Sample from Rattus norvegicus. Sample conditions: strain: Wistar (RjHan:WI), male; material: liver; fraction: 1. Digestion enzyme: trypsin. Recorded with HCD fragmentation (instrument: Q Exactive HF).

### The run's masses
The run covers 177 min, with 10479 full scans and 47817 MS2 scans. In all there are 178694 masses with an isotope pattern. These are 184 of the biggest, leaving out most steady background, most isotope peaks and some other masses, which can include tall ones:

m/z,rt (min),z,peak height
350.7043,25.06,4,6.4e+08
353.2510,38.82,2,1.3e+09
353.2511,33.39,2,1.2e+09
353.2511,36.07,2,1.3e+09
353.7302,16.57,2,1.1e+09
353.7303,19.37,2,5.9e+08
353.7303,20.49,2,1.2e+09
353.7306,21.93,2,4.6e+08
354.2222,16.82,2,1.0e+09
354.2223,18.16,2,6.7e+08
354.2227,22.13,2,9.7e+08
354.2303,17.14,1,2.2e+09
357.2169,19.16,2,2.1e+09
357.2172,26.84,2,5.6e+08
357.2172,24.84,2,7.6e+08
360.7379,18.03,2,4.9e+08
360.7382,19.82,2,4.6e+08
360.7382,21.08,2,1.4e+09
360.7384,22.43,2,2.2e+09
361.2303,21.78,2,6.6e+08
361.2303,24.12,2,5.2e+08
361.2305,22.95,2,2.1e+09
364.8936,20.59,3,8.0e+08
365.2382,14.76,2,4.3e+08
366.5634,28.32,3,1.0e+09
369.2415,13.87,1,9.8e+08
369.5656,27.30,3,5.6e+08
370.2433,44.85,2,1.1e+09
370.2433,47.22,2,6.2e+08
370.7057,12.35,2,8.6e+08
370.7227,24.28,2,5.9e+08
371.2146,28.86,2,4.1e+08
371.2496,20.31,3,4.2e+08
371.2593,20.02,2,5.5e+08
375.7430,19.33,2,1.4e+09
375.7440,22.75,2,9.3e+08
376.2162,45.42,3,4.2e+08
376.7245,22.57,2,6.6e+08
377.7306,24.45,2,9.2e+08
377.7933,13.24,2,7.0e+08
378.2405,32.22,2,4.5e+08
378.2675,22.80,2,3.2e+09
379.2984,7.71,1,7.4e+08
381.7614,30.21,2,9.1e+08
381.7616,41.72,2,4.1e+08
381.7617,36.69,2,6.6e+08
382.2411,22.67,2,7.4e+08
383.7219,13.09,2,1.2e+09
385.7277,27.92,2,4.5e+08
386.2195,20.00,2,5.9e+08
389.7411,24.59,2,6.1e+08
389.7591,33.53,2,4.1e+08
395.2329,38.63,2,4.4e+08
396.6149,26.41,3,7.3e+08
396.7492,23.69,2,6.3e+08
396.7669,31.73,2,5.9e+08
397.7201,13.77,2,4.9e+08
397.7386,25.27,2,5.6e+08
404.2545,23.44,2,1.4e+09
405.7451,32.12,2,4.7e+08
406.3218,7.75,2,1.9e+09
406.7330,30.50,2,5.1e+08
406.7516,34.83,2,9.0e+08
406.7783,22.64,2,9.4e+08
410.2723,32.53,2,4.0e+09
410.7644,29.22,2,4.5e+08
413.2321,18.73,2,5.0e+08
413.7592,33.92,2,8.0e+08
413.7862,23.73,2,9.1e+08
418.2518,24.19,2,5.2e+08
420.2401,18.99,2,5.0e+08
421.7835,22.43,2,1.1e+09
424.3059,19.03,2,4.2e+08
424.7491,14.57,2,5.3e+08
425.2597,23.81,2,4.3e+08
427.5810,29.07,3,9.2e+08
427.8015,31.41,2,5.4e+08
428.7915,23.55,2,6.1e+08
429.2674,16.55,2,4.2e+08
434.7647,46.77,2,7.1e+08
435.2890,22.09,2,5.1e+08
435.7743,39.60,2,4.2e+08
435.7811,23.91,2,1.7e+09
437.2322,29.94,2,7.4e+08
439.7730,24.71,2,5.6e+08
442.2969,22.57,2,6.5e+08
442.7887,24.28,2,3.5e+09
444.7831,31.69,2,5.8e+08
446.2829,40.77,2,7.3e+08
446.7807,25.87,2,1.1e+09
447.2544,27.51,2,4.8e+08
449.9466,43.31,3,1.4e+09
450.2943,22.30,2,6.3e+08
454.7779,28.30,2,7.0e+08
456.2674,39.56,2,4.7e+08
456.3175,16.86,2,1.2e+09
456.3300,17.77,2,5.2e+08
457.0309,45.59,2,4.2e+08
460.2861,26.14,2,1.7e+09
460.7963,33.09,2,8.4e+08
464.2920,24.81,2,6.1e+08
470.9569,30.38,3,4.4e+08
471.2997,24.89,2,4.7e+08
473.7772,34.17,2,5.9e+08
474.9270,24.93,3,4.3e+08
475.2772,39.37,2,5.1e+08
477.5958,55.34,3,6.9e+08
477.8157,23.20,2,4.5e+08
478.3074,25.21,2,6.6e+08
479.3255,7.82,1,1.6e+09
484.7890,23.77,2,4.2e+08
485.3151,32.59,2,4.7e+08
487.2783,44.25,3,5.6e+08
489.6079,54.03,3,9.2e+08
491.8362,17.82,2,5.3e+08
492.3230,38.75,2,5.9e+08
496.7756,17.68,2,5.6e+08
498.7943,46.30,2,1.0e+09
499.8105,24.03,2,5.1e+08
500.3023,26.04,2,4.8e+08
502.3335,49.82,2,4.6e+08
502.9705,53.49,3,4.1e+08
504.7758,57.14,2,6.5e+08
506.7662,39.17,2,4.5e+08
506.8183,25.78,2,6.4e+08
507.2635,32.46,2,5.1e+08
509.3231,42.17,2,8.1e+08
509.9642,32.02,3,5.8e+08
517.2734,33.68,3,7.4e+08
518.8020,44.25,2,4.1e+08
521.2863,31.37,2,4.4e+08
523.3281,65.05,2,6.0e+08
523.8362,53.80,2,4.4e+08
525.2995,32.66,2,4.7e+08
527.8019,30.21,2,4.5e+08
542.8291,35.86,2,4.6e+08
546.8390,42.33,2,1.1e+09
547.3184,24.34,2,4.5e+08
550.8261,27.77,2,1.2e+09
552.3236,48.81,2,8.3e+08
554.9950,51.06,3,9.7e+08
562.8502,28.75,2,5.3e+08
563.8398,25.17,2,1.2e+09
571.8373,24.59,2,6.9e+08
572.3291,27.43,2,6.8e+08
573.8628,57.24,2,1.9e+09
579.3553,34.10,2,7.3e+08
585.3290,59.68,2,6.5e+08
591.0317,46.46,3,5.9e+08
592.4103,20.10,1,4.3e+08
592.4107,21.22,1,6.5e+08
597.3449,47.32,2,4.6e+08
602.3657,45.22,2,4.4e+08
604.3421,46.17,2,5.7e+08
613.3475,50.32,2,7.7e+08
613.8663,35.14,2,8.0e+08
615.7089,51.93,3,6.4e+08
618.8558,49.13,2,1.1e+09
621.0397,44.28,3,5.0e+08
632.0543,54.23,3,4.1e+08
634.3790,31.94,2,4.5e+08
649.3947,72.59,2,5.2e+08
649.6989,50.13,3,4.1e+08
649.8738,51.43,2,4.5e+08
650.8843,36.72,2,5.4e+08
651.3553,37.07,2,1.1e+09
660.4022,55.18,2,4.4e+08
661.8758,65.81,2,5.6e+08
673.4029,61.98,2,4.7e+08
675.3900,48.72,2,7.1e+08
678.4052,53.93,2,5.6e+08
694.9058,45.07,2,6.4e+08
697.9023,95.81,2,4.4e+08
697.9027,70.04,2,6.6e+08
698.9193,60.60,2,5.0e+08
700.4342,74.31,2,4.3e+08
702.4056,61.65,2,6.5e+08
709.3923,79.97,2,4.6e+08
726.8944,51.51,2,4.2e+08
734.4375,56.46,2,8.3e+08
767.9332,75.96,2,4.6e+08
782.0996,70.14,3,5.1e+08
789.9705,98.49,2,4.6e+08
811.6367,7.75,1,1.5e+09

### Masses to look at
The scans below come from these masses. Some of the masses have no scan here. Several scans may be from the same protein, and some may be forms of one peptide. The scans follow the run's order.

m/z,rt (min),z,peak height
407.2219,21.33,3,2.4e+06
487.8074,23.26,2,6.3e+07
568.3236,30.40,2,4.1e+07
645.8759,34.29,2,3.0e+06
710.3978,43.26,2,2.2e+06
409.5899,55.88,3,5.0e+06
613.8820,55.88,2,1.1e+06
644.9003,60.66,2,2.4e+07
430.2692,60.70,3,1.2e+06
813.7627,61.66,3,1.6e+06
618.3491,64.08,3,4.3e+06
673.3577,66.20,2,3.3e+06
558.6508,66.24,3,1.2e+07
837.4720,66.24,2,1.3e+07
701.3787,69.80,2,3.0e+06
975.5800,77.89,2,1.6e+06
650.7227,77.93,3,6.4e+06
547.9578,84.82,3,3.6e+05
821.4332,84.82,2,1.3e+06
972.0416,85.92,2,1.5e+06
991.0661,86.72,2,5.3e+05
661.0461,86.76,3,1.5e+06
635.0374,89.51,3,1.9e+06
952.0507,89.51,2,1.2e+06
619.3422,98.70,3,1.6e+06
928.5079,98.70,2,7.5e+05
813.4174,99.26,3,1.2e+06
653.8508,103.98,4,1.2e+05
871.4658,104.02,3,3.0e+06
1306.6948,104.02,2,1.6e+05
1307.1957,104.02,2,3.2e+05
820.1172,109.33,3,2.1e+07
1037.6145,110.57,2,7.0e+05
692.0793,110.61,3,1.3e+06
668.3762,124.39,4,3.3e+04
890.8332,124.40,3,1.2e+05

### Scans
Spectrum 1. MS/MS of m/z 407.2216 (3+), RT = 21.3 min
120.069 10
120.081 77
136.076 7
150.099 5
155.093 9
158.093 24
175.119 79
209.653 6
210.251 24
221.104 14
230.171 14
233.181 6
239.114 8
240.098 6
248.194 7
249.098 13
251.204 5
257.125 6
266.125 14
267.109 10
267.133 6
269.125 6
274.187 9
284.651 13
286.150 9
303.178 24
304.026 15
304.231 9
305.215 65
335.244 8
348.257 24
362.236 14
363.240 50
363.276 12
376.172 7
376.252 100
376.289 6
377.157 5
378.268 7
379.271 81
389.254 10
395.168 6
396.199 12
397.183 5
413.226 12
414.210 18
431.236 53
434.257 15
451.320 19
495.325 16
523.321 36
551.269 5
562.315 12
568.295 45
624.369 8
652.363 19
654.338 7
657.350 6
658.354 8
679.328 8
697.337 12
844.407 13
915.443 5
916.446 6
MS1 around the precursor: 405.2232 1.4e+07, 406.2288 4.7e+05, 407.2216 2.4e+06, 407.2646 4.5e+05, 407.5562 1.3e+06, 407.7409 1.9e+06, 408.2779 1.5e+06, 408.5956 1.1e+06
Annotated peaks: 376.252 (b(1)), 175.119 (y(1)), 120.081 (imm F), 305.215 (tag ion), 431.236 (y(3)), 568.295 (y(4)), 523.321 (b(2)), 158.093 (y(1)-NH3), 303.178 (y(2)), 348.257 (a(1)), 652.363 (b(3)), 414.210 (y(3)-NH3), 495.325 (a(2)), 266.125 (internal HQ), 249.098 (internal EH-H2O), 844.407 (y(6)), 284.651 (y(4)++), 697.337 (y(5)), 413.226 (y(3)-H2O), 267.109 (internal EH), 286.150 (y(2)-NH3), 239.114 (internal EH-CO), 624.369 (a(3)), 679.328 (y(5)-H2O), 257.125 (internal QQ), 395.168 (internal EHQ), 377.157 (internal EHQ-H2O), 551.269 (y(4)-NH3)
Proposed sequence: (tmtpro)-AFEHQQR
Conf.: secure
Lower-ranked matches: none

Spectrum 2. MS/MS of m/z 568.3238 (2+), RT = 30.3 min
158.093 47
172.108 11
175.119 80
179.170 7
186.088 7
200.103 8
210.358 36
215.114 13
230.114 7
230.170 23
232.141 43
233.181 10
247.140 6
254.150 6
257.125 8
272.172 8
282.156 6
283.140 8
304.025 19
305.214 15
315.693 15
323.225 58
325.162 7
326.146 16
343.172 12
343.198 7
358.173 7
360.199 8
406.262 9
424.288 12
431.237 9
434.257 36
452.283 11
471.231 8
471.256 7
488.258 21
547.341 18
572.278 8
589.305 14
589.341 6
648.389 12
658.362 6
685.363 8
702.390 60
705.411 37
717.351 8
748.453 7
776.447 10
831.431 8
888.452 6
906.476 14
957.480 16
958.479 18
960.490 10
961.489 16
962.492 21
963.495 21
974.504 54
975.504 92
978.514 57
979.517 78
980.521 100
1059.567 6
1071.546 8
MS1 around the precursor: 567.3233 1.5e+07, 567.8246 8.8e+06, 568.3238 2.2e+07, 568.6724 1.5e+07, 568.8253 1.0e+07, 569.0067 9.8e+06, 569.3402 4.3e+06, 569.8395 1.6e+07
Annotated peaks: 175.119 (y(1)), 702.390 (y(7)), 158.093 (y(1)-NH3), 232.141 (y(2)), 705.411 (b(4)), 434.257 (b(1)), 488.258 (y(5)), 547.341 (b(2)), 305.214 (tag ion), 589.305 (y(6)), 215.114 (y(2)-NH3), 343.172 (y(3)-NH3), 648.389 (b(3)), 776.447 (b(5)), 431.237 (y(4)), 406.262 (a(1)), 257.125 (internal GAQ), 360.199 (y(3)), 685.363 (y(7)-NH3), 471.231 (y(5)-NH3), 572.278 (y(6)-NH3), 343.198 (internal LTGA), 230.114 (internal TGA), 358.173 (internal TGAQ), 748.453 (a(5))
Proposed sequence: (tmtpro)-ELTGAQGR
Conf.: secure
Lower-ranked matches: none

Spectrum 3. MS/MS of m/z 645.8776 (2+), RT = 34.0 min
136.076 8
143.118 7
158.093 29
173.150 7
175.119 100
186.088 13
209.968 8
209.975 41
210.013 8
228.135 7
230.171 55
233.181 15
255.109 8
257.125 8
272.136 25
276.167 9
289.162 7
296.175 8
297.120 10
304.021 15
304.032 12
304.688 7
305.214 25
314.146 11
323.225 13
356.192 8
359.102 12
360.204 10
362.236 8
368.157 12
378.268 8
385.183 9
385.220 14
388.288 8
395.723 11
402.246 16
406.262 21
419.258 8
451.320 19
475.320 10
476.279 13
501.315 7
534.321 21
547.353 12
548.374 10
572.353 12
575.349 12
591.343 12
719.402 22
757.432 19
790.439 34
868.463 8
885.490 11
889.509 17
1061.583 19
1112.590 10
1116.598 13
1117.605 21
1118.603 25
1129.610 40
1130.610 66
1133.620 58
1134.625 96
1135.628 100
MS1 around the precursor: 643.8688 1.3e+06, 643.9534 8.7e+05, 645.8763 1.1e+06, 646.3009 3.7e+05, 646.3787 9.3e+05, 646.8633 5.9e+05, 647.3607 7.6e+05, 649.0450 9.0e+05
Annotated peaks: 175.119 (y(1)), 790.439 (b(5)), 158.093 (y(1)-NH3), 272.136 (y(2)-NH3), 305.214 (tag ion), 719.402 (b(4)), 406.262 (b(1)), 534.321 (b(2)), 757.432 (y(7)), 889.509 (b(6)), 402.246 (y(3)), 385.220 (y(3)-NH3), 591.343 (b(3)), 572.353 (y(5)), 885.490 (y(8)), 314.146 (internal QGQ), 385.183 (internal QGQA), 868.463 (y(8)-NH3), 257.125 (internal GQA), 378.268 (a(1)), 356.192 (internal GQAV), 289.162 (y(2)), 501.315 (y(4))
Proposed sequence: (tmtpro)-TQGQAVLNR
Conf.: secure
Lower-ranked matches: none

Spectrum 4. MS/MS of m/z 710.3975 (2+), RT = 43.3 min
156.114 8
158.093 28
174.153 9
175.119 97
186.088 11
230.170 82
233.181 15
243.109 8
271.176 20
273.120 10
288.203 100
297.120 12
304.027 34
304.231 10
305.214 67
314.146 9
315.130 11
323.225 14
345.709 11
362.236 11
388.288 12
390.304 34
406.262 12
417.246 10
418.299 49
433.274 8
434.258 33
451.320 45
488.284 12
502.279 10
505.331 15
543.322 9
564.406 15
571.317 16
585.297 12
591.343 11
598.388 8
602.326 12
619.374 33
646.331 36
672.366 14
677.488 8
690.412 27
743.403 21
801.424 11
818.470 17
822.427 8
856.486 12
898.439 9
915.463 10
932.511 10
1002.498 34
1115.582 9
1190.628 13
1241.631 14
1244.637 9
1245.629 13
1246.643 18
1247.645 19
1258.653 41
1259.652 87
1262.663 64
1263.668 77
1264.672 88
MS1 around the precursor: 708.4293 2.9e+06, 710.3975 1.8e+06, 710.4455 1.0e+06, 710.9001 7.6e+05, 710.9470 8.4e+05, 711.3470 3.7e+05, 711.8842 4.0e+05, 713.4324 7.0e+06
Annotated peaks: 288.203 (y(2)), 175.119 (y(1)), 305.214 (tag ion), 418.299 (b(1)), 1002.498 (y(9)), 390.304 (a(1)), 619.374 (b(3)), 158.093 (y(1)-NH3), 690.412 (b(4)), 271.176 (y(2)-NH3), 818.470 (b(5)), 505.331 (b(2)), 585.297 (y(5)-NH3), 297.120 (internal NAE-H2O), 602.326 (y(5)), 488.284 (y(4)), 315.130 (internal NAE), 801.424 (y(7)), 915.463 (y(8)), 932.511 (b(6)), 273.120 (internal SNA), 417.246 (y(3)), 314.146 (internal NAQ), 898.439 (y(8)-NH3)
Proposed sequence: (tmtpro)-ISNAQNAELR
Conf.: secure
Lower-ranked matches: none
Looks chimeric with: (tmtpro)-EHTALLK(tmtpro)/2 at m/z 710.44, with 451.320 (y(1)), 564.406 (y(2)), 571.317 (b(2)), 672.366 (b(3)), 677.488 (y(3)), 743.403 (b(4)), 856.486 (b(5))

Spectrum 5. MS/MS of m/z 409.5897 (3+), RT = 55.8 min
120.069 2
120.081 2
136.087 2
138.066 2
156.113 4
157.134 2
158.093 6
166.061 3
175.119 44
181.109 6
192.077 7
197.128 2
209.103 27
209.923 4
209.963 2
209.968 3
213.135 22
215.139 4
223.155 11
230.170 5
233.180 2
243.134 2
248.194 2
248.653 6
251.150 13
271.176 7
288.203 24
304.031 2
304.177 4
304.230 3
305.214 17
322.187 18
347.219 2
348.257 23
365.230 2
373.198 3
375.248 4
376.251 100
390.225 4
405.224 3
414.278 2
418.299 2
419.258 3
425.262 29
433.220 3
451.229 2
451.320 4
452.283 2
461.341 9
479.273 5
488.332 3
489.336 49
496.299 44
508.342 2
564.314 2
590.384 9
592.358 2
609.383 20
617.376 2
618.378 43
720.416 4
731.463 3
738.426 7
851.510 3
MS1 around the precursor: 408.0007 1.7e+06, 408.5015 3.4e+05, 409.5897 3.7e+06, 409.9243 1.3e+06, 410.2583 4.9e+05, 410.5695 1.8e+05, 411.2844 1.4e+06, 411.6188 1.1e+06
Annotated peaks: 376.251 (b(1)), 489.336 (b(2)), 496.299 (y(4)), 175.119 (y(1)), 618.378 (b(3)), 425.262 (y(3)), 209.103 (internal AH), 288.203 (y(2)), 348.257 (a(1)), 213.135 (y(3)++), 609.383 (y(5)), 322.187 (internal LAH), 305.214 (tag ion), 251.150 (internal HL), 223.155 (internal HL-CO), 461.341 (a(2)), 590.384 (a(3)), 271.176 (y(2)-NH3), 738.426 (y(6)), 248.653 (y(4)++), 181.109 (internal AH-CO), 158.093 (y(1)-NH3), 479.273 (y(4)-NH3), 215.139 (internal LE-CO), 720.416 (y(6)-H2O), 851.510 (y(7)), 731.463 (b(4)), 243.134 (internal LE), 592.358 (y(5)-NH3), 451.229 (internal ELAH)
Proposed sequence: (tmtpro)-ALELAHLR
Conf.: secure
Lower-ranked matches: none

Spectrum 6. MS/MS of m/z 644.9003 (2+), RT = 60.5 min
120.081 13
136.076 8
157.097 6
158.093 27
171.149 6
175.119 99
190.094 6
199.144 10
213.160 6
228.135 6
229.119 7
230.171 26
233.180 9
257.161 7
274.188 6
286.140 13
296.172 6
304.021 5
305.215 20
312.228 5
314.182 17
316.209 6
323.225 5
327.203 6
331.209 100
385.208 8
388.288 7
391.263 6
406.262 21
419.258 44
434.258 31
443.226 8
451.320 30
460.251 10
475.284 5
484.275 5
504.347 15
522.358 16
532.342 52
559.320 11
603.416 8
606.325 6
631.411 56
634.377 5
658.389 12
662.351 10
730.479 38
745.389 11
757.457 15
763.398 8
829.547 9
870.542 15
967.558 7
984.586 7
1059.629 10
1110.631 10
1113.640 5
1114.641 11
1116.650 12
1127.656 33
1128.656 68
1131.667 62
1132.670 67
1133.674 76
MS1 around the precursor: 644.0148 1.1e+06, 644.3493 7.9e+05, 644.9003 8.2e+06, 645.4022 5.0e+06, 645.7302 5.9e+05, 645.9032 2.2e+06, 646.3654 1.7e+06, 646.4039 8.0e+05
Annotated peaks: 331.209 (y(3)), 175.119 (y(1)), 631.411 (b(3)), 532.342 (b(2)), 419.258 (b(1)), 730.479 (b(4)), 158.093 (y(1)-NH3), 305.215 (tag ion), 314.182 (y(3)-NH3), 757.457 (y(7)), 870.542 (y(8)), 504.347 (a(2)), 286.140 (internal VEG), 658.389 (y(6)), 559.320 (y(5)), 460.251 (y(4)), 199.144 (internal VV), 829.547 (b(5)), 385.208 (internal VVEG), 603.416 (a(3)), 443.226 (y(4)-NH3), 257.161 (y(2)-NH3), 229.119 (internal VE), 157.097 (internal GV), 391.263 (a(1)), 213.160 (internal IV), 171.149 (internal VV-CO), 274.188 (y(2)), 312.228 (internal IVV)
Proposed sequence: (tmtpro)-NIVVVEGVR
Conf.: secure
Lower-ranked matches: none

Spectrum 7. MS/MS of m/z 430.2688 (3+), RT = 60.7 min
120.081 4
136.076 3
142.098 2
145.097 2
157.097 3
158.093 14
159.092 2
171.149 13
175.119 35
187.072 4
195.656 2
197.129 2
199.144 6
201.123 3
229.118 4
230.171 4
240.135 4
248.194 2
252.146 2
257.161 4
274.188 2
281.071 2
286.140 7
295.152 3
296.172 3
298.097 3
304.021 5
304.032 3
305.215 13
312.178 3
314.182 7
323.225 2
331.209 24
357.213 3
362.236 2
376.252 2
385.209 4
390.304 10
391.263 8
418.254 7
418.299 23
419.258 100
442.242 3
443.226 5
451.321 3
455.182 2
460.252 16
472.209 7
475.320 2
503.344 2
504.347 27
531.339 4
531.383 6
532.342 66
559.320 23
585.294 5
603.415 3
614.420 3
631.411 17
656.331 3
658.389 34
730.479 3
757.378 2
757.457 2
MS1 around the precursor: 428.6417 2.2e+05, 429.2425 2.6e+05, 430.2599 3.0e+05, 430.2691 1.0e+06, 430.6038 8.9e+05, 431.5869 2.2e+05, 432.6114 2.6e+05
The same neutral mass as scan 6, at another charge and at about the same time. Shared peaks include that scan's b(4), y(1), y(2), y(3), y(4), y(5), y(6) and y(7).
Annotated peaks: 419.258 (b(1)), 532.342 (b(2)), 175.119 (y(1)), 658.389 (y(6)), 504.347 (a(2)), 331.209 (y(3)), 559.320 (y(5)), 631.411 (b(3)), 460.252 (y(4)), 158.093 (y(1)-NH3), 305.215 (tag ion), 171.149 (internal VV-CO), 391.263 (a(1)), 286.140 (internal VEG), 314.182 (y(3)-NH3), 199.144 (internal VV), 443.226 (y(4)-NH3), 229.118 (internal VE), 385.209 (internal VVEG), 257.161 (y(2)-NH3), 187.072 (internal EG), 730.479 (b(4)), 157.097 (internal GV), 442.242 (y(4)-H2O), 603.415 (a(3)), 201.123 (internal VE-CO), 757.457 (y(7)), 274.188 (y(2))
Proposed sequence: (tmtpro)-NIVVVEGVR
Conf.: secure
Lower-ranked matches: none

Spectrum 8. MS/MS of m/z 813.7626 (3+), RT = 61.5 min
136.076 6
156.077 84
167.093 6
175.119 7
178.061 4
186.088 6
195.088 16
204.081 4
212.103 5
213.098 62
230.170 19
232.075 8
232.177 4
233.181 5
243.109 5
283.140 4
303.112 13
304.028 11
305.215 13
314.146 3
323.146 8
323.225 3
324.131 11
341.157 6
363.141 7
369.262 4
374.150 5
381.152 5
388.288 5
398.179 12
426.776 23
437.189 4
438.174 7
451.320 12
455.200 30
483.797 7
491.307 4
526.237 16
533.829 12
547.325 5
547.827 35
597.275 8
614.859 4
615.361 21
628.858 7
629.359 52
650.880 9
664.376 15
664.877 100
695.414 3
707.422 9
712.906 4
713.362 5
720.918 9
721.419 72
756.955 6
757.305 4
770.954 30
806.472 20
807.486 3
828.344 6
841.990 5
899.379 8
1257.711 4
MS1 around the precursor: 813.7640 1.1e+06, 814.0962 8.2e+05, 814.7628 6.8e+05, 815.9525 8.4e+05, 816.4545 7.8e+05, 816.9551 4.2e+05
Annotated peaks: 664.877 (b(7)++), 156.077 (y(1)), 721.419 (b(8)++), 213.098 (y(2)), 629.359 (b(6)++), 547.827 (b(5)++), 455.200 (y(5)), 770.954 (b(9)++), 426.776 (b(2)++), 806.472 (b(10)++), 195.088 (y(2)-H2O), 526.237 (y(6)), 305.215 (tag ion), 303.112 (internal AAC(cam)), 398.179 (y(4)), 324.131 (y(3)-NH3), 899.379 (y(10)), 323.146 (y(3)-H2O), 597.275 (y(7)), 232.075 (internal AC(cam)), 483.797 (b(4)++), 438.174 (y(5)-NH3), 828.344 (y(9)), 186.088 (internal GQ), 341.157 (y(3)), 136.076 (imm Y), 841.990 (b(11)++), 374.150 (internal AAC(cam)A), 243.109 (internal GGQ), 381.152 (y(4)-NH3), 1257.711 (b(6)), 204.081 (internal AC(cam)-CO), 369.262 (b(1)++), 757.305 (y(8)), 712.906 (b(8)-NH3++), 314.146 (internal AGGQ)
Proposed sequence: (tmtpro)-K(tmtpro)DGGQYALVAAC(cam)AAGGQGH
Conf.: secure
Lower-ranked matches: none

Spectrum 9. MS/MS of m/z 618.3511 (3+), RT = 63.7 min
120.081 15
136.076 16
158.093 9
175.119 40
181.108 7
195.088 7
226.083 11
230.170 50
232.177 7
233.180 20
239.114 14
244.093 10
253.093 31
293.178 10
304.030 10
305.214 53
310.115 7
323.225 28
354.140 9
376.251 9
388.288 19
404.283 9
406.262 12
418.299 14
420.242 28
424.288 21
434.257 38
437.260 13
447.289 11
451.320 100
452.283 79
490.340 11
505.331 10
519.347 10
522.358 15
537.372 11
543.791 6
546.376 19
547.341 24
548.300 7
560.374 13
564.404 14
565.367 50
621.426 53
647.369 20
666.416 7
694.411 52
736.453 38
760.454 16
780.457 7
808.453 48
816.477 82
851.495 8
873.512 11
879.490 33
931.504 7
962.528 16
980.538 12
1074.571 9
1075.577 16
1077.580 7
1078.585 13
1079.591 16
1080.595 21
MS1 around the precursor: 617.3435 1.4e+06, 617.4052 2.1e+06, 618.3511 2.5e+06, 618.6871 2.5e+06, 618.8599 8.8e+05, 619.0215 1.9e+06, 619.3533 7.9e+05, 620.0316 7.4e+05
Annotated peaks: 451.320 (y(1)), 452.283 (b(1)), 621.426 (y(3)), 305.214 (tag ion), 694.411 (b(3)), 565.367 (b(2)), 808.453 (b(4)), 736.453 (y(4)), 879.490 (b(5)), 253.093 (internal HD), 424.288 (a(1)), 962.528 (b(6)-H2O), 120.081 (imm F), 564.404 (y(2)), 239.114 (internal TH), 437.260 (y(5)++), 980.538 (b(6)), 873.512 (y(5)), 226.083 (internal EN-H2O), 537.372 (a(2)), 244.093 (internal EN), 354.140 (internal THD), 851.495 (a(5)), 780.457 (a(4)), 310.115 (internal HDG), 666.416 (a(3))
Proposed sequence: (tmtpro)-FIENATHDGLK(tmtpro)
Conf.: secure
Lower-ranked matches: none

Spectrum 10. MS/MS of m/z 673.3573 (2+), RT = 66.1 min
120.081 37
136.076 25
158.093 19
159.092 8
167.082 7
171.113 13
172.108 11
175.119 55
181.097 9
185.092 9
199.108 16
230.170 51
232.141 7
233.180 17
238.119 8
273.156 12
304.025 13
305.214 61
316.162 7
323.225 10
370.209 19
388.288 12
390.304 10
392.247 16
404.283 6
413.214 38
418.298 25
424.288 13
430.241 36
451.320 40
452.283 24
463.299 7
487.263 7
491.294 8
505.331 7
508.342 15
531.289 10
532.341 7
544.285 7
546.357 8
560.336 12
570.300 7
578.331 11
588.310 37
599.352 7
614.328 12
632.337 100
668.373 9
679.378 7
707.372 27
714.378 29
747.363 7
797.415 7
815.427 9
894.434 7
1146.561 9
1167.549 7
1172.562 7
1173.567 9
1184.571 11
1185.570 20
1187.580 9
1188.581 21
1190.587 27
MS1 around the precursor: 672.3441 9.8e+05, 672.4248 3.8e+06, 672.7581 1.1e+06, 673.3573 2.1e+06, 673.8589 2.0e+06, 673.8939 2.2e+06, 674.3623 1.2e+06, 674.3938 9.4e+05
Annotated peaks: 632.337 (y(6)), 305.214 (tag ion), 175.119 (y(1)), 413.214 (y(4)-NH3), 120.081 (imm F), 430.241 (y(4)), 714.378 (b(3)), 452.283 (b(1)), 158.093 (y(1)-NH3), 424.288 (a(1)), 614.328 (y(6)-H2O), 531.289 (y(5)), 815.427 (b(4)), 232.141 (y(2)), 747.363 (y(7)), 599.352 (b(2)), 316.162 (y(3)-NH3), 797.415 (b(4)-H2O), 894.434 (y(8))
Proposed sequence: (tmtpro)-FFDTTPTGR
Conf.: secure
Lower-ranked matches: none

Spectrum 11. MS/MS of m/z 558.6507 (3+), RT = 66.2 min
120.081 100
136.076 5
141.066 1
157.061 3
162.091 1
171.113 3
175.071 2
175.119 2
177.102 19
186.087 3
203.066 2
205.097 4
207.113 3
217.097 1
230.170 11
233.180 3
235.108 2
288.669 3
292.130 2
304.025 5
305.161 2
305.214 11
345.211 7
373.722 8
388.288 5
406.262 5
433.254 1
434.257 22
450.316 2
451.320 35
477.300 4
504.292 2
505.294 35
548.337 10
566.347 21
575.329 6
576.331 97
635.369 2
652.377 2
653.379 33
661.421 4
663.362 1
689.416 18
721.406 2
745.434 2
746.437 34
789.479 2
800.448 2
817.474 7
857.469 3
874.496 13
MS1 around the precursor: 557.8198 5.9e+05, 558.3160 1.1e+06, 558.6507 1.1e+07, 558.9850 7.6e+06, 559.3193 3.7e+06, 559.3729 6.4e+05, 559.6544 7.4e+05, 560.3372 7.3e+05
Annotated peaks: 120.081 (imm F), 576.331 (b(3)), 451.320 (y(1)), 505.294 (b(2)), 746.437 (b(5)), 653.379 (y(3)), 434.257 (b(1)), 566.347 (y(2)), 177.102 (internal GF-CO), 689.416 (b(4)), 874.496 (b(7)), 305.214 (tag ion), 548.337 (a(3)), 817.474 (b(6)), 406.262 (a(1)), 205.097 (internal GF), 661.421 (a(4)), 477.300 (a(2)), 186.087 (internal GAG), 207.113 (internal FS-CO), 171.113 (internal LG), 857.469 (y(5)), 235.108 (internal FS), 800.448 (y(4)), 635.369 (y(3)-H2O), 203.066 (internal SD), 789.479 (a(6)), 292.130 (internal GFS), 175.071 (internal SD-CO), 217.097 (internal FS-H2O)
Proposed sequence: (tmtpro)-EAALGAGFSDK(tmtpro)
Conf.: secure
Lower-ranked matches: none

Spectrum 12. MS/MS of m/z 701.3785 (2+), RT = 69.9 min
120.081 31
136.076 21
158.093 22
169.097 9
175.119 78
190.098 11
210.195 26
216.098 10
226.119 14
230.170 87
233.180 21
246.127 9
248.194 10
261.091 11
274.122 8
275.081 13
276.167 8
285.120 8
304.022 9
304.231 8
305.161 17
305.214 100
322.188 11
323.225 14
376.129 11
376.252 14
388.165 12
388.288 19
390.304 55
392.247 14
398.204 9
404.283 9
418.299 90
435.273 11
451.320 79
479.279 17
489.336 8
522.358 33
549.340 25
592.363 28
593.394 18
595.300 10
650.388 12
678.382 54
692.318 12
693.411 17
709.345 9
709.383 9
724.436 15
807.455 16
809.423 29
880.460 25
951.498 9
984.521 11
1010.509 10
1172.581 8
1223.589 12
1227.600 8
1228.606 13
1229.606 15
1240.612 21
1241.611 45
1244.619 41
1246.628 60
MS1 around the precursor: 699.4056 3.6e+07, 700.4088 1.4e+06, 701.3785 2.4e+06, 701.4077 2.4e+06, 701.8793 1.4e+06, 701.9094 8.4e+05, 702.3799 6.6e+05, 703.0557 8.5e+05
Annotated peaks: 305.214 (tag ion), 175.119 (y(1)), 120.081 (imm F), 592.363 (b(3)), 158.093 (y(1)-NH3), 479.279 (b(2)), 305.161 (y(2)-NH3), 693.411 (b(4)), 807.455 (b(5)), 392.247 (b(1)), 388.165 (internal NC(cam)L), 692.318 (y(5)-NH3), 435.273 (y(3)), 376.129 (internal TNC(cam)), 322.188 (y(2)), 595.300 (y(4)), 1010.509 (y(8)), 709.345 (y(5))
Proposed sequence: (tmtpro)-SSLTNC(cam)LFR
Conf.: secure
Lower-ranked matches: none
Looks chimeric with: (tmtpro)-IMEMAAK(tmtpro)/2 at m/z 701.41, with 451.320 (y(1)), 522.358 (y(2)), 549.340 (b(2)), 593.394 (y(3)), 678.382 (b(3)), 724.436 (y(4)), 809.423 (b(4)), 880.460 (b(5)), 951.498 (b(6)), 984.521 (y(6))

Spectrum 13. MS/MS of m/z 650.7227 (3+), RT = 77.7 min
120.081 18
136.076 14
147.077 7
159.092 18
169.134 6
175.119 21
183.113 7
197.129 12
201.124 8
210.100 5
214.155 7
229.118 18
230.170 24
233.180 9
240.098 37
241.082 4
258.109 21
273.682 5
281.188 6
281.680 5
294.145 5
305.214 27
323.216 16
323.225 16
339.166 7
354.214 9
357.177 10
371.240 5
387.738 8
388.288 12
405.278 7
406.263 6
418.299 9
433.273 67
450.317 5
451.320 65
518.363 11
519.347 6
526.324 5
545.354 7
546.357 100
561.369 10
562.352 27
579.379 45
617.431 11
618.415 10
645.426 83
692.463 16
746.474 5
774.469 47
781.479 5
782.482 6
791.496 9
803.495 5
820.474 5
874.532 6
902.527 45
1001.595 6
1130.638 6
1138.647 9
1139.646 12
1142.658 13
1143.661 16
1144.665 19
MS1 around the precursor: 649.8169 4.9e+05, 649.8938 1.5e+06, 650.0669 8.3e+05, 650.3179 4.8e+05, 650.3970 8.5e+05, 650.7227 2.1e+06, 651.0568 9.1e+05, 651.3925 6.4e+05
Annotated peaks: 546.357 (b(2)), 645.426 (b(3)), 433.273 (b(1)), 451.320 (y(1)), 774.469 (b(4)), 579.379 (y(2)), 902.527 (b(5)), 240.098 (internal EQ-H2O), 562.352 (y(2)-NH3), 305.214 (tag ion), 258.109 (internal EQ), 229.118 (internal VE), 692.463 (y(3)), 518.363 (a(2)), 617.431 (a(3)), 561.369 (y(2)-H2O), 357.177 (internal VEQ), 201.124 (internal VE-CO), 405.278 (a(1)), 339.166 (internal VEQ-H2O), 1001.595 (b(6)), 1130.638 (b(7)), 874.532 (a(5)), 803.495 (y(4)-NH3), 746.474 (a(4)), 281.680 (y(2)-NH3++)
Proposed sequence: (tmtpro)-QLVEQVEQIQK(tmtpro)
Conf.: secure
Lower-ranked matches: none

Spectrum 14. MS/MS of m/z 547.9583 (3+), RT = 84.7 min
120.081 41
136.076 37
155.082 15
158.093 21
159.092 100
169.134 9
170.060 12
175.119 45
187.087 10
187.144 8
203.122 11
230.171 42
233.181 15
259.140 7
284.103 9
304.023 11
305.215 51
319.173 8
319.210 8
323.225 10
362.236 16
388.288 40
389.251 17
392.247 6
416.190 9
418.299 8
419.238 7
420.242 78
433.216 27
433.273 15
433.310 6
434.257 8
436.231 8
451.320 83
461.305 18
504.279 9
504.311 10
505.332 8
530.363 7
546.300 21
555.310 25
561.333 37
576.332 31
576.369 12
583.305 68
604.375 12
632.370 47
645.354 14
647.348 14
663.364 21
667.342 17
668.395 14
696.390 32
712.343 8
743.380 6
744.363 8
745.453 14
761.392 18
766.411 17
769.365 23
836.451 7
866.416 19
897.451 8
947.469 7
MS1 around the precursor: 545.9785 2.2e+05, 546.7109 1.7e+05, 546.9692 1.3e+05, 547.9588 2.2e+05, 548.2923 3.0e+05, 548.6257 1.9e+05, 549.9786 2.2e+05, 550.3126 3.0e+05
Annotated peaks: 305.215 (tag ion), 175.119 (y(1)), 120.081 (imm F), 576.332 (b(3)), 769.365 (y(6)), 663.364 (b(4)), 158.093 (y(1)-NH3), 866.416 (y(7)), 461.305 (b(2)), 362.236 (b(1)), 645.354 (b(4)-H2O), 436.231 (y(3)), 712.343 (y(5)), 433.310 (a(2))
Proposed sequence: (tmtpro)-GVDSIPGFEFNR
Conf.: secure
Lower-ranked matches: none

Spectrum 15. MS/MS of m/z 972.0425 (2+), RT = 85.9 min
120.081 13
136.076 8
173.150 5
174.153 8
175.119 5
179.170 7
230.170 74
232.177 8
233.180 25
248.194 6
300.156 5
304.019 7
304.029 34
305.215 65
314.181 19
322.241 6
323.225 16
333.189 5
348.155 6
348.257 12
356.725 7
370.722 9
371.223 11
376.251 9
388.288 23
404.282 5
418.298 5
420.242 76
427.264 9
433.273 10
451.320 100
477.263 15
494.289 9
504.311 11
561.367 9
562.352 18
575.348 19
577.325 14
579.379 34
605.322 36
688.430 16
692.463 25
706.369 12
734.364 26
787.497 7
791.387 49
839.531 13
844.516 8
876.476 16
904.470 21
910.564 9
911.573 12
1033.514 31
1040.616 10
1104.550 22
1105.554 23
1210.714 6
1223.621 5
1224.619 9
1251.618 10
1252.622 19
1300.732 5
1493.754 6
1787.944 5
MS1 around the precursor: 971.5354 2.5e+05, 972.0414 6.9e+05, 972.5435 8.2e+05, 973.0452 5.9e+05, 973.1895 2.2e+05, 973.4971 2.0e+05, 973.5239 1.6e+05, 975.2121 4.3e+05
Annotated peaks: 451.320 (y(1)), 420.242 (b(1)), 305.215 (tag ion), 791.387 (b(5)), 605.322 (b(3)), 579.379 (y(2)), 1033.514 (b(7)), 734.364 (b(4)), 692.463 (y(3)), 1105.554 (b(8) 13C), 1104.550 (b(8)), 904.470 (b(6)), 562.352 (y(2)-NH3), 876.476 (a(6)), 477.263 (b(2)), 577.325 (a(3)), 120.081 (imm F), 839.531 (y(4)), 706.369 (a(4)), 1251.618 (b(9)), 561.367 (y(2)-H2O), 910.564 (y(5)), 348.155 (internal EAF), 300.156 (internal EGI), 1223.621 (a(9))
Proposed sequence: (tmtpro)-DGQEGIEAFIQK(tmtpro)
Conf.: secure
Lower-ranked matches: none

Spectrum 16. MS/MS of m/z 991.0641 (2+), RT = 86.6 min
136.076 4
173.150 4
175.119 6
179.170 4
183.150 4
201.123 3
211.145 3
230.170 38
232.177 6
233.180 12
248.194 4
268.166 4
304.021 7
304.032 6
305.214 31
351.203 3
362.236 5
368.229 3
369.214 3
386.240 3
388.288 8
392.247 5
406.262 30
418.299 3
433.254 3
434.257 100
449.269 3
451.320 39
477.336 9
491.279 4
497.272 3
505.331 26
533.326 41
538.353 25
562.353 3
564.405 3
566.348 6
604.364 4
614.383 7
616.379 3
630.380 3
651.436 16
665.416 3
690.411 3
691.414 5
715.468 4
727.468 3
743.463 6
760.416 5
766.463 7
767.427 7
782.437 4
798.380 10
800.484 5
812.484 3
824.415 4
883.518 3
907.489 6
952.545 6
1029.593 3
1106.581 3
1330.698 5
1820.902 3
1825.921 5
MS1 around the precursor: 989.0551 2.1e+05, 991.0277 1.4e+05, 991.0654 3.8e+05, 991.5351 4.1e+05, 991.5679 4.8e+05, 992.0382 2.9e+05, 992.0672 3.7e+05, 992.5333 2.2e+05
Annotated peaks: 434.257 (b(1)), 533.326 (b(2)), 451.320 (y(1)), 305.214 (tag ion), 406.262 (a(1)), 505.331 (a(2)), 538.353 (y(2)), 651.436 (y(3)), 766.463 (y(4)), 952.545 (y(5)), 743.463 (b(4)), 1330.698 (b(9)), 800.484 (b(5)), 715.468 (a(4)), 268.166 (internal PLG), 183.150 (internal PL-CO), 497.272 (internal PLGTQ), 211.145 (internal PL), 630.380 (b(3)), 201.123 (internal IS), 883.518 (b(6)-H2O), 1029.593 (b(7)), 369.214 (internal PLGT)
Proposed sequence: (tmtpro)-EVPLGTQWDISK(tmtpro)
Conf.: secure
Lower-ranked matches: none

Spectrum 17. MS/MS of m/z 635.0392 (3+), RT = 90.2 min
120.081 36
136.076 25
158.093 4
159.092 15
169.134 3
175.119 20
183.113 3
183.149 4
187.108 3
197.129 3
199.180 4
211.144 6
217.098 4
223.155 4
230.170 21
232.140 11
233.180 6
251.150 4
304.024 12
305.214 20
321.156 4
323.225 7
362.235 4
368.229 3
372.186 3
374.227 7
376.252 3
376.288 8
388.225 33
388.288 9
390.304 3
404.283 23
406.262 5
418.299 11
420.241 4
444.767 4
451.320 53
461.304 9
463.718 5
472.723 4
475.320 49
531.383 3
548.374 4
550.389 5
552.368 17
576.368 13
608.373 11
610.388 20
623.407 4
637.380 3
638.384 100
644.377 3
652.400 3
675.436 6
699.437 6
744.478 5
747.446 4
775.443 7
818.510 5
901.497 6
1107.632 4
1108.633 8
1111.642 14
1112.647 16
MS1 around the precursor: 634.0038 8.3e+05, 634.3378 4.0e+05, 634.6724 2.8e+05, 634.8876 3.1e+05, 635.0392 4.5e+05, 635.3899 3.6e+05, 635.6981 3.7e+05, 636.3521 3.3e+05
Annotated peaks: 638.384 (b(3)), 451.320 (y(1)), 475.320 (b(2)), 120.081 (imm F), 388.225 (b(4)++), 136.076 (imm Y), 404.283 (b(1)), 610.388 (a(3)), 305.214 (tag ion), 552.368 (y(2)), 376.288 (a(1)), 775.443 (b(4)), 901.497 (y(5)), 699.437 (y(3)), 444.767 (b(5)++), 223.155 (internal HL-CO), 747.446 (a(4)), 251.150 (internal HL)
Proposed sequence: (tmtpro)-VAYHLLSDFTK(tmtpro) isolated at M+1
Conf.: secure
Lower-ranked matches: none

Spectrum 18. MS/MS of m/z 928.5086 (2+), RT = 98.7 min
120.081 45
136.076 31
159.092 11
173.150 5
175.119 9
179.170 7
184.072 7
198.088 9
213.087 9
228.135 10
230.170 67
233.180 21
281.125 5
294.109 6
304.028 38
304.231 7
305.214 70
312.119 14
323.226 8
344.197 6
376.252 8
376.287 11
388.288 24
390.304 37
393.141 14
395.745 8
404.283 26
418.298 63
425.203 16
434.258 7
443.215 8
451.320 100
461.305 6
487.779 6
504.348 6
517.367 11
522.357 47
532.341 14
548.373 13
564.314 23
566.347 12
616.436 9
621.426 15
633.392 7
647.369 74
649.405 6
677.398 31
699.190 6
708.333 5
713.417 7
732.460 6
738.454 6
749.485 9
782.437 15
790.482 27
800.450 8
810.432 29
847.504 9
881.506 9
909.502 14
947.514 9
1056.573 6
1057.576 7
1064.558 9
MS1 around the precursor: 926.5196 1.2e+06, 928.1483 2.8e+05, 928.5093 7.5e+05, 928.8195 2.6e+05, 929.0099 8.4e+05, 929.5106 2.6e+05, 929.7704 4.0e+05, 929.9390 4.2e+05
Annotated peaks: 451.320 (y(1)), 647.369 (b(3)), 305.214 (tag ion), 418.298 (b(1)), 120.081 (imm F), 390.304 (a(1)), 136.076 (imm Y), 810.432 (b(4)), 782.437 (y(4)-H2O), 532.341 (b(2)), 909.502 (b(5)), 393.141 (internal NDY), 566.347 (y(2)), 947.514 (y(5)), 881.506 (a(5)), 800.450 (y(4)), 1057.576 (b(6) 13C), 713.417 (y(3)), 1056.573 (b(6)), 504.348 (a(2))
Proposed sequence: (tmtpro)-LNDYVFSFDK(tmtpro)
Conf.: secure
Lower-ranked matches: none

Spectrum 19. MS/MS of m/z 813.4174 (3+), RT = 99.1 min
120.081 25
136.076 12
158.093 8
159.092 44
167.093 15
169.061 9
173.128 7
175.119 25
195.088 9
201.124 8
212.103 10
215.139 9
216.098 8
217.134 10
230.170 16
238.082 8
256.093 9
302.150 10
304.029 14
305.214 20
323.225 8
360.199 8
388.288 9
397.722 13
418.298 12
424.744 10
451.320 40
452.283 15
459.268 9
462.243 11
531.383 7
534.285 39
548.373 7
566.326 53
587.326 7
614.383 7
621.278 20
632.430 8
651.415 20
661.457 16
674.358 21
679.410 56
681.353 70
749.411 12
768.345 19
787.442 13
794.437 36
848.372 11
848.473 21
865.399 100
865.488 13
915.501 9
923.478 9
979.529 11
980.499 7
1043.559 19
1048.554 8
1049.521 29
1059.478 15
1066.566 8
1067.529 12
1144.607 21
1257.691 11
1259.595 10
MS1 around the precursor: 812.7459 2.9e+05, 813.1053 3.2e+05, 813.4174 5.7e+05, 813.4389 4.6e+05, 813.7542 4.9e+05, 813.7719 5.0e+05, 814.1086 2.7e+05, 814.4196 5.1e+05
Annotated peaks: 865.399 (y(8)), 679.410 (b(3)), 566.326 (b(2)), 159.092 (imm W), 175.119 (y(1)), 120.081 (imm F), 305.214 (tag ion), 651.415 (a(3)), 621.278 (y(6)), 768.345 (y(7)), 1059.478 (y(10)), 167.093 (internal GH-CO), 452.283 (b(1)), 865.488 (b(4)), 848.372 (y(8)-NH3), 979.529 (b(6)), 1259.595 (y(12)), 302.150 (internal PFG), 195.088 (internal GH), 1066.566 (b(7)), 201.124 (internal SL), 158.093 (y(1)-NH3), 1048.554 (b(7)-H2O), 173.128 (internal SL-CO)
Proposed sequence: (tmtpro)-FNIWGGSLSLGHPFGATGC(cam)R
Conf.: secure
Lower-ranked matches: none
Looks chimeric with: (tmtpro)-GGDFLEGSIITGAQLSQVNAR/3 at m/z 813.11, with 360.199 (y(3)), 459.268 (y(4)), 534.285 (b(3)), 587.326 (y(5)), 674.358 (y(6)), 681.353 (b(4)), 787.442 (y(7)), 794.437 (b(5)), 915.501 (y(8)), 923.478 (b(6)), 980.499 (b(7)), 1043.559 (y(10)), 1067.529 (b(8)), 1144.607 (y(11)), 1257.691 (y(12))

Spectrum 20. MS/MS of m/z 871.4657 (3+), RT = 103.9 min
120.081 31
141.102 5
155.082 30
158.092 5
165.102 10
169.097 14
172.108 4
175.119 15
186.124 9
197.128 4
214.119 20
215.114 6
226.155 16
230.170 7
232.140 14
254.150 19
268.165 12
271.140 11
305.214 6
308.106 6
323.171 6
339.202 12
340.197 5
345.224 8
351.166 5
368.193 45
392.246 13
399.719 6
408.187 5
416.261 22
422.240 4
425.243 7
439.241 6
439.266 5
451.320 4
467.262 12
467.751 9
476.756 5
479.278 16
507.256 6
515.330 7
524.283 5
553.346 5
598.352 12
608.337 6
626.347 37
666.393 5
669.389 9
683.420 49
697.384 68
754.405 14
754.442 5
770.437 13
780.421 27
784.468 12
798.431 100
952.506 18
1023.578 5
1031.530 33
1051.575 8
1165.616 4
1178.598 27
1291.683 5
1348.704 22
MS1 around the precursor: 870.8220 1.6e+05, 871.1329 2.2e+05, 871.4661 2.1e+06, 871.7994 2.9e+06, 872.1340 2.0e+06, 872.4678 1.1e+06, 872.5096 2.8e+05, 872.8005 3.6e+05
Annotated peaks: 798.431 (b(5)), 697.384 (b(4)), 683.420 (y(7)), 368.193 (internal PGVN), 626.347 (b(3)), 1031.530 (y(10)), 120.081 (imm F), 155.082 (internal PG), 1178.598 (y(11)), 780.421 (b(5)-H2O), 1348.704 (y(13)), 416.261 (y(4)), 214.119 (internal VN), 254.150 (internal PGV), 952.506 (b(7)), 479.278 (b(2)), 175.119 (y(1)), 169.097 (internal PA), 232.140 (y(2)), 392.246 (b(1)), 770.437 (a(5)), 339.202 (internal PAVA), 467.262 (internal PGVNV), 268.165 (internal PAV), 784.468 (y(8)), 598.352 (a(3)), 271.140 (internal GVN), 186.124 (internal VN-CO), 669.389 (a(4)), 1051.575 (b(8)), 345.224 (y(3)), 515.330 (y(5)), 305.214 (tag ion), 215.114 (y(2)-NH3), 608.337 (b(3)-H2O), 308.106 (internal FC(cam)), 1023.578 (a(8)), 666.393 (y(7)-NH3), 1291.683 (y(12)), 524.283 (internal PGVNVG), 141.102 (internal PA-CO), 158.092 (y(1)-NH3), 1165.616 (b(9))
Proposed sequence: (tmtpro)-SSFATPGVNVGLFC(cam)STPAVALGR
Conf.: secure
Lower-ranked matches: none

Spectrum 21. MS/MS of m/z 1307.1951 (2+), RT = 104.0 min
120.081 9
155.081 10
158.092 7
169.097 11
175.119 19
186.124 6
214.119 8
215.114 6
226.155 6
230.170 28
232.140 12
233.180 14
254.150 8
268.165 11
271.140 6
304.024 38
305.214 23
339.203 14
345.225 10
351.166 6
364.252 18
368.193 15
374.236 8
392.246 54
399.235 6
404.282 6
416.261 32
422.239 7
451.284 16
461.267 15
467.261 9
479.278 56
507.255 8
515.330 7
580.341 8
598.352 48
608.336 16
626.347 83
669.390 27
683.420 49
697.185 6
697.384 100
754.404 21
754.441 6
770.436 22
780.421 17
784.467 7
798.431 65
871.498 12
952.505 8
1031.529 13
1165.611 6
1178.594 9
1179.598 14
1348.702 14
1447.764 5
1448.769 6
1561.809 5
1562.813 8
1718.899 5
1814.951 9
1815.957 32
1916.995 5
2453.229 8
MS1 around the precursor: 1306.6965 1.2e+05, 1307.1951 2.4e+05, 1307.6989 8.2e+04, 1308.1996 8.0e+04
Annotated peaks: 697.384 (b(4)), 626.347 (b(3)), 798.431 (b(5)), 479.278 (b(2)), 392.246 (b(1)), 683.420 (y(7)), 598.352 (a(3)), 416.261 (y(4)), 1815.957 (y(18) 13C), 669.390 (a(4)), 305.214 (tag ion), 770.436 (a(5)), 175.119 (y(1)), 364.252 (a(1)), 780.421 (b(5)-H2O), 451.284 (a(2)), 608.336 (b(3)-H2O), 368.193 (internal PGVN), 461.267 (b(2)-H2O), 1179.598 (y(11) 13C), 1348.702 (y(13)), 339.203 (internal PAVA), 1031.529 (y(10)), 871.498 (y(9)), 232.140 (y(2)), 169.097 (internal PA), 268.165 (internal PAV), 155.081 (internal PG), 345.225 (y(3)), 1814.951 (y(18)), 467.261 (internal PGVNV), 120.081 (imm F), 1178.594 (y(11)), 1562.813 (y(15) 13C), 214.119 (internal VN), 254.150 (internal PGV), 952.505 (b(7)), 515.330 (y(5)), 784.467 (y(8)), 158.092 (y(1)-NH3), 186.124 (internal VN-CO), 399.235 (y(4)-NH3), 215.114 (y(2)-NH3), 271.140 (internal GVN), 1165.611 (b(9)), 1448.769 (y(14) 13C), 1447.764 (y(14)), 1561.809 (y(15))
Proposed sequence: (tmtpro)-SSFATPGVNVGLFC(cam)STPAVALGR isolated at M+1
Conf.: secure
Lower-ranked matches: none

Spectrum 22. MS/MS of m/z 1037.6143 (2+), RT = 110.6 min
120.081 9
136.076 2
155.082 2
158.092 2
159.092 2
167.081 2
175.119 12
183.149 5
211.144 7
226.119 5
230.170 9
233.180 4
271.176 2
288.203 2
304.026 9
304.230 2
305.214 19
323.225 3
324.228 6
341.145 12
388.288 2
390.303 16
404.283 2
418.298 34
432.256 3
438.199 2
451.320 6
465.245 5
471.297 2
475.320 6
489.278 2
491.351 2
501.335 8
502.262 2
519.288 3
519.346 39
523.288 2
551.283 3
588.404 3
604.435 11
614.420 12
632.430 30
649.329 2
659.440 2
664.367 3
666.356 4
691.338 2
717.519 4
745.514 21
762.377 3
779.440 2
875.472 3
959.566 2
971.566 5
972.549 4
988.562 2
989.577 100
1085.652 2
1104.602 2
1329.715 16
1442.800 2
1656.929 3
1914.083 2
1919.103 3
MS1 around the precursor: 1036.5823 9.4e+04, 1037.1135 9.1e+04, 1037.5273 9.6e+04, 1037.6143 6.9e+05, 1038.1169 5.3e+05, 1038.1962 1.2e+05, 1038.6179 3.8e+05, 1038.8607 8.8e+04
Annotated peaks: 989.577 (y(9)), 519.346 (b(2)), 418.298 (b(1)), 632.430 (b(3)), 745.514 (b(4)), 305.214 (tag ion), 390.303 (a(1)), 1329.715 (y(12)), 341.145 (internal PQD), 614.420 (b(3)-H2O), 175.119 (y(1)), 604.435 (a(3)), 120.081 (imm F), 501.335 (b(2)-H2O), 211.144 (internal IP), 324.228 (internal IIP), 183.149 (internal IP-CO), 971.566 (y(9)-H2O), 226.119 (internal PQ), 717.519 (a(4)), 972.549 (y(9)-NH3), 666.356 (y(6)), 519.288 (y(5)), 1656.929 (y(15)), 551.283 (internal PQDPI), 664.367 (internal PQDPIL), 432.256 (y(4)), 779.440 (y(7)), 288.203 (y(2)), 471.297 (internal PILF), 491.351 (a(2)), 1442.800 (y(13)), 502.262 (y(5)-NH3), 649.329 (y(6)-NH3), 1085.652 (b(7)), 158.092 (y(1)-NH3), 438.199 (internal PQDP), 1104.602 (y(10)), 271.176 (y(2)-NH3)
Proposed sequence: (tmtpro)-LTIIPQDPILFSGSLR
Conf.: secure
Lower-ranked matches: none

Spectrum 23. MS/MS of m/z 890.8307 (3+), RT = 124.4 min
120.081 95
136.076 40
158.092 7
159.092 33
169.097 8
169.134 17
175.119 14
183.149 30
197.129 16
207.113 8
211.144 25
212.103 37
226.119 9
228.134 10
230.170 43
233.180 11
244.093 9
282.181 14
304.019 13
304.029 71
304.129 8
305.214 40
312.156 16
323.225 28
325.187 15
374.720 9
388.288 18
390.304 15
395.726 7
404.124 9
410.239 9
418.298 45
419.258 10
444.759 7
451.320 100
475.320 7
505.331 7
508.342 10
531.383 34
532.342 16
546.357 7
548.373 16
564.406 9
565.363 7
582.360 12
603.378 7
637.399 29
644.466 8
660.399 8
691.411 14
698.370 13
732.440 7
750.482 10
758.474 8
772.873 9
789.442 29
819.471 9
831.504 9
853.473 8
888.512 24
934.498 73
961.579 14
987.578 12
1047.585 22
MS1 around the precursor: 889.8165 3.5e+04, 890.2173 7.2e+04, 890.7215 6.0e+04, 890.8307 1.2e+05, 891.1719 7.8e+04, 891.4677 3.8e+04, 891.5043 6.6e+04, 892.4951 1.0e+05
Annotated peaks: 451.320 (y(1)), 120.081 (imm F), 934.498 (b(6)), 418.298 (b(1)), 305.214 (tag ion), 531.383 (b(2)), 159.092 (imm W), 637.399 (y(2)), 1047.585 (b(7)), 390.304 (a(1)), 325.187 (internal PNL), 961.579 (y(5)), 691.411 (b(3)), 750.482 (y(3)), 244.093 (internal GAD), 819.471 (b(5)), 404.124 (internal C(cam)GAD)
Proposed sequence: (tmtpro)-LLC(cam)GADLLESFSVPNLWK(tmtpro)
Conf.: secure
Lower-ranked matches: none

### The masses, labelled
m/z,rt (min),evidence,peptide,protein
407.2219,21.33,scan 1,(tmtpro)-AFEHQQR,Abcc2
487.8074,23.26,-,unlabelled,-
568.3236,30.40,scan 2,(tmtpro)-ELTGAQGR,Echdc3
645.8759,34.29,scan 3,(tmtpro)-TQGQAVLNR,Rnpep
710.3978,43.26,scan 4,(tmtpro)-ISNAQNAELR,Rnpep
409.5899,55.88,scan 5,(tmtpro)-ALELAHLR,Abcc2
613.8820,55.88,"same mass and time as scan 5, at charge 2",(tmtpro)-ALELAHLR,Abcc2
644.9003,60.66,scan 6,(tmtpro)-NIVVVEGVR,Hadhb
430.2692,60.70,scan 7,(tmtpro)-NIVVVEGVR,Hadhb
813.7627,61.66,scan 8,(tmtpro)-K(tmtpro)DGGQYALVAAC(cam)AAGGQGH,Hadhb
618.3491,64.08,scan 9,(tmtpro)-FIENATHDGLK(tmtpro),Acot12
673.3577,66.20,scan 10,(tmtpro)-FFDTTPTGR,Abcc2 (or a close relative)
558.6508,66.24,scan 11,(tmtpro)-EAALGAGFSDK(tmtpro),Hadhb
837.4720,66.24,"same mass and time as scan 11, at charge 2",(tmtpro)-EAALGAGFSDK(tmtpro),Hadhb
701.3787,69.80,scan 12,(tmtpro)-SSLTNC(cam)LFR,Abcc2
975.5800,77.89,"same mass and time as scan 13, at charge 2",(tmtpro)-QLVEQVEQIQK(tmtpro),Tmed9
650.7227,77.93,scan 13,(tmtpro)-QLVEQVEQIQK(tmtpro),Tmed9
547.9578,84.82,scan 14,(tmtpro)-GVDSIPGFEFNR,Rnpep
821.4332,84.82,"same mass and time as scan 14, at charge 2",(tmtpro)-GVDSIPGFEFNR,Rnpep
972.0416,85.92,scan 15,(tmtpro)-DGQEGIEAFIQK(tmtpro),Echdc3
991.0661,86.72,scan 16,(tmtpro)-EVPLGTQWDISK(tmtpro),Acot12
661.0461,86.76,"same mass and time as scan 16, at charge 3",(tmtpro)-EVPLGTQWDISK(tmtpro),Acot12
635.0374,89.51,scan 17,(tmtpro)-VAYHLLSDFTK(tmtpro) isolated at M+1,Acot12
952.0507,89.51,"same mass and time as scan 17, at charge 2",(tmtpro)-VAYHLLSDFTK(tmtpro) isolated at M+1,Acot12
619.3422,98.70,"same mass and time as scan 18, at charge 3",(tmtpro)-LNDYVFSFDK(tmtpro),Rars1
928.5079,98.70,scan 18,(tmtpro)-LNDYVFSFDK(tmtpro),Rars1
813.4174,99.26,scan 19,(tmtpro)-FNIWGGSLSLGHPFGATGC(cam)R,Hadhb
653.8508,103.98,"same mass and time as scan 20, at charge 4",(tmtpro)-SSFATPGVNVGLFC(cam)STPAVALGR,Echdc3
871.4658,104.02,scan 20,(tmtpro)-SSFATPGVNVGLFC(cam)STPAVALGR,Echdc3
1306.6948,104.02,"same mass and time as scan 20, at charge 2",(tmtpro)-SSFATPGVNVGLFC(cam)STPAVALGR,Echdc3
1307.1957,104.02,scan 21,(tmtpro)-SSFATPGVNVGLFC(cam)STPAVALGR isolated at M+1,Echdc3
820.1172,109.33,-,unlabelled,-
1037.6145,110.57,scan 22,(tmtpro)-LTIIPQDPILFSGSLR,Abcc2
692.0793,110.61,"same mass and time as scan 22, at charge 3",(tmtpro)-LTIIPQDPILFSGSLR,Abcc2
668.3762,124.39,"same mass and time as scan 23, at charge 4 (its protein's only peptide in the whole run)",(tmtpro)-LLC(cam)GADLLESFSVPNLWK(tmtpro),Nmnat1 (rests on one peptide)
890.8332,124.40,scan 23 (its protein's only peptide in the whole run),(tmtpro)-LLC(cam)GADLLESFSVPNLWK(tmtpro),Nmnat1 (rests on one peptide)

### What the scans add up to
- Scans 1, 5, 10, 12 and 22: 5 peptides of ATP-binding cassette sub-family C member 2 (Abcc2, Q63120). These scans cover residues 1067-1075, 1171-1177, 1337-1345, 1373-1388 and 1405-1412 of its 1541 residues. 1 of the peptides could also come from a close relative.
- Scans 2, 15, 20 and 21: 3 peptides of Enoyl-CoA hydratase domain-containing protein 3, mitochondrial (Echdc3, Q3MIE0). These scans cover residues 111-118, 170-192 and 282-293 of its 300 residues.
- Scans 3, 4 and 14: 3 peptides of Aminopeptidase B (Rnpep, O09175). These scans cover residues 168-176, 470-481 and 563-572 of its 650 residues.
- Scans 6, 7, 8, 11 and 19: 4 peptides of Trifunctional enzyme subunit beta, mitochondrial (Hadhb, Q60587). These scans cover residues 54-62, 119-129, 418-437 and 448-466 of its 475 residues.
- Scans 9, 16 and 17: 3 peptides of Acetyl-coenzyme A thioesterase (Acot12, Q99NB7). These scans cover residues 337-348, 403-413 and 543-553 of its 556 residues.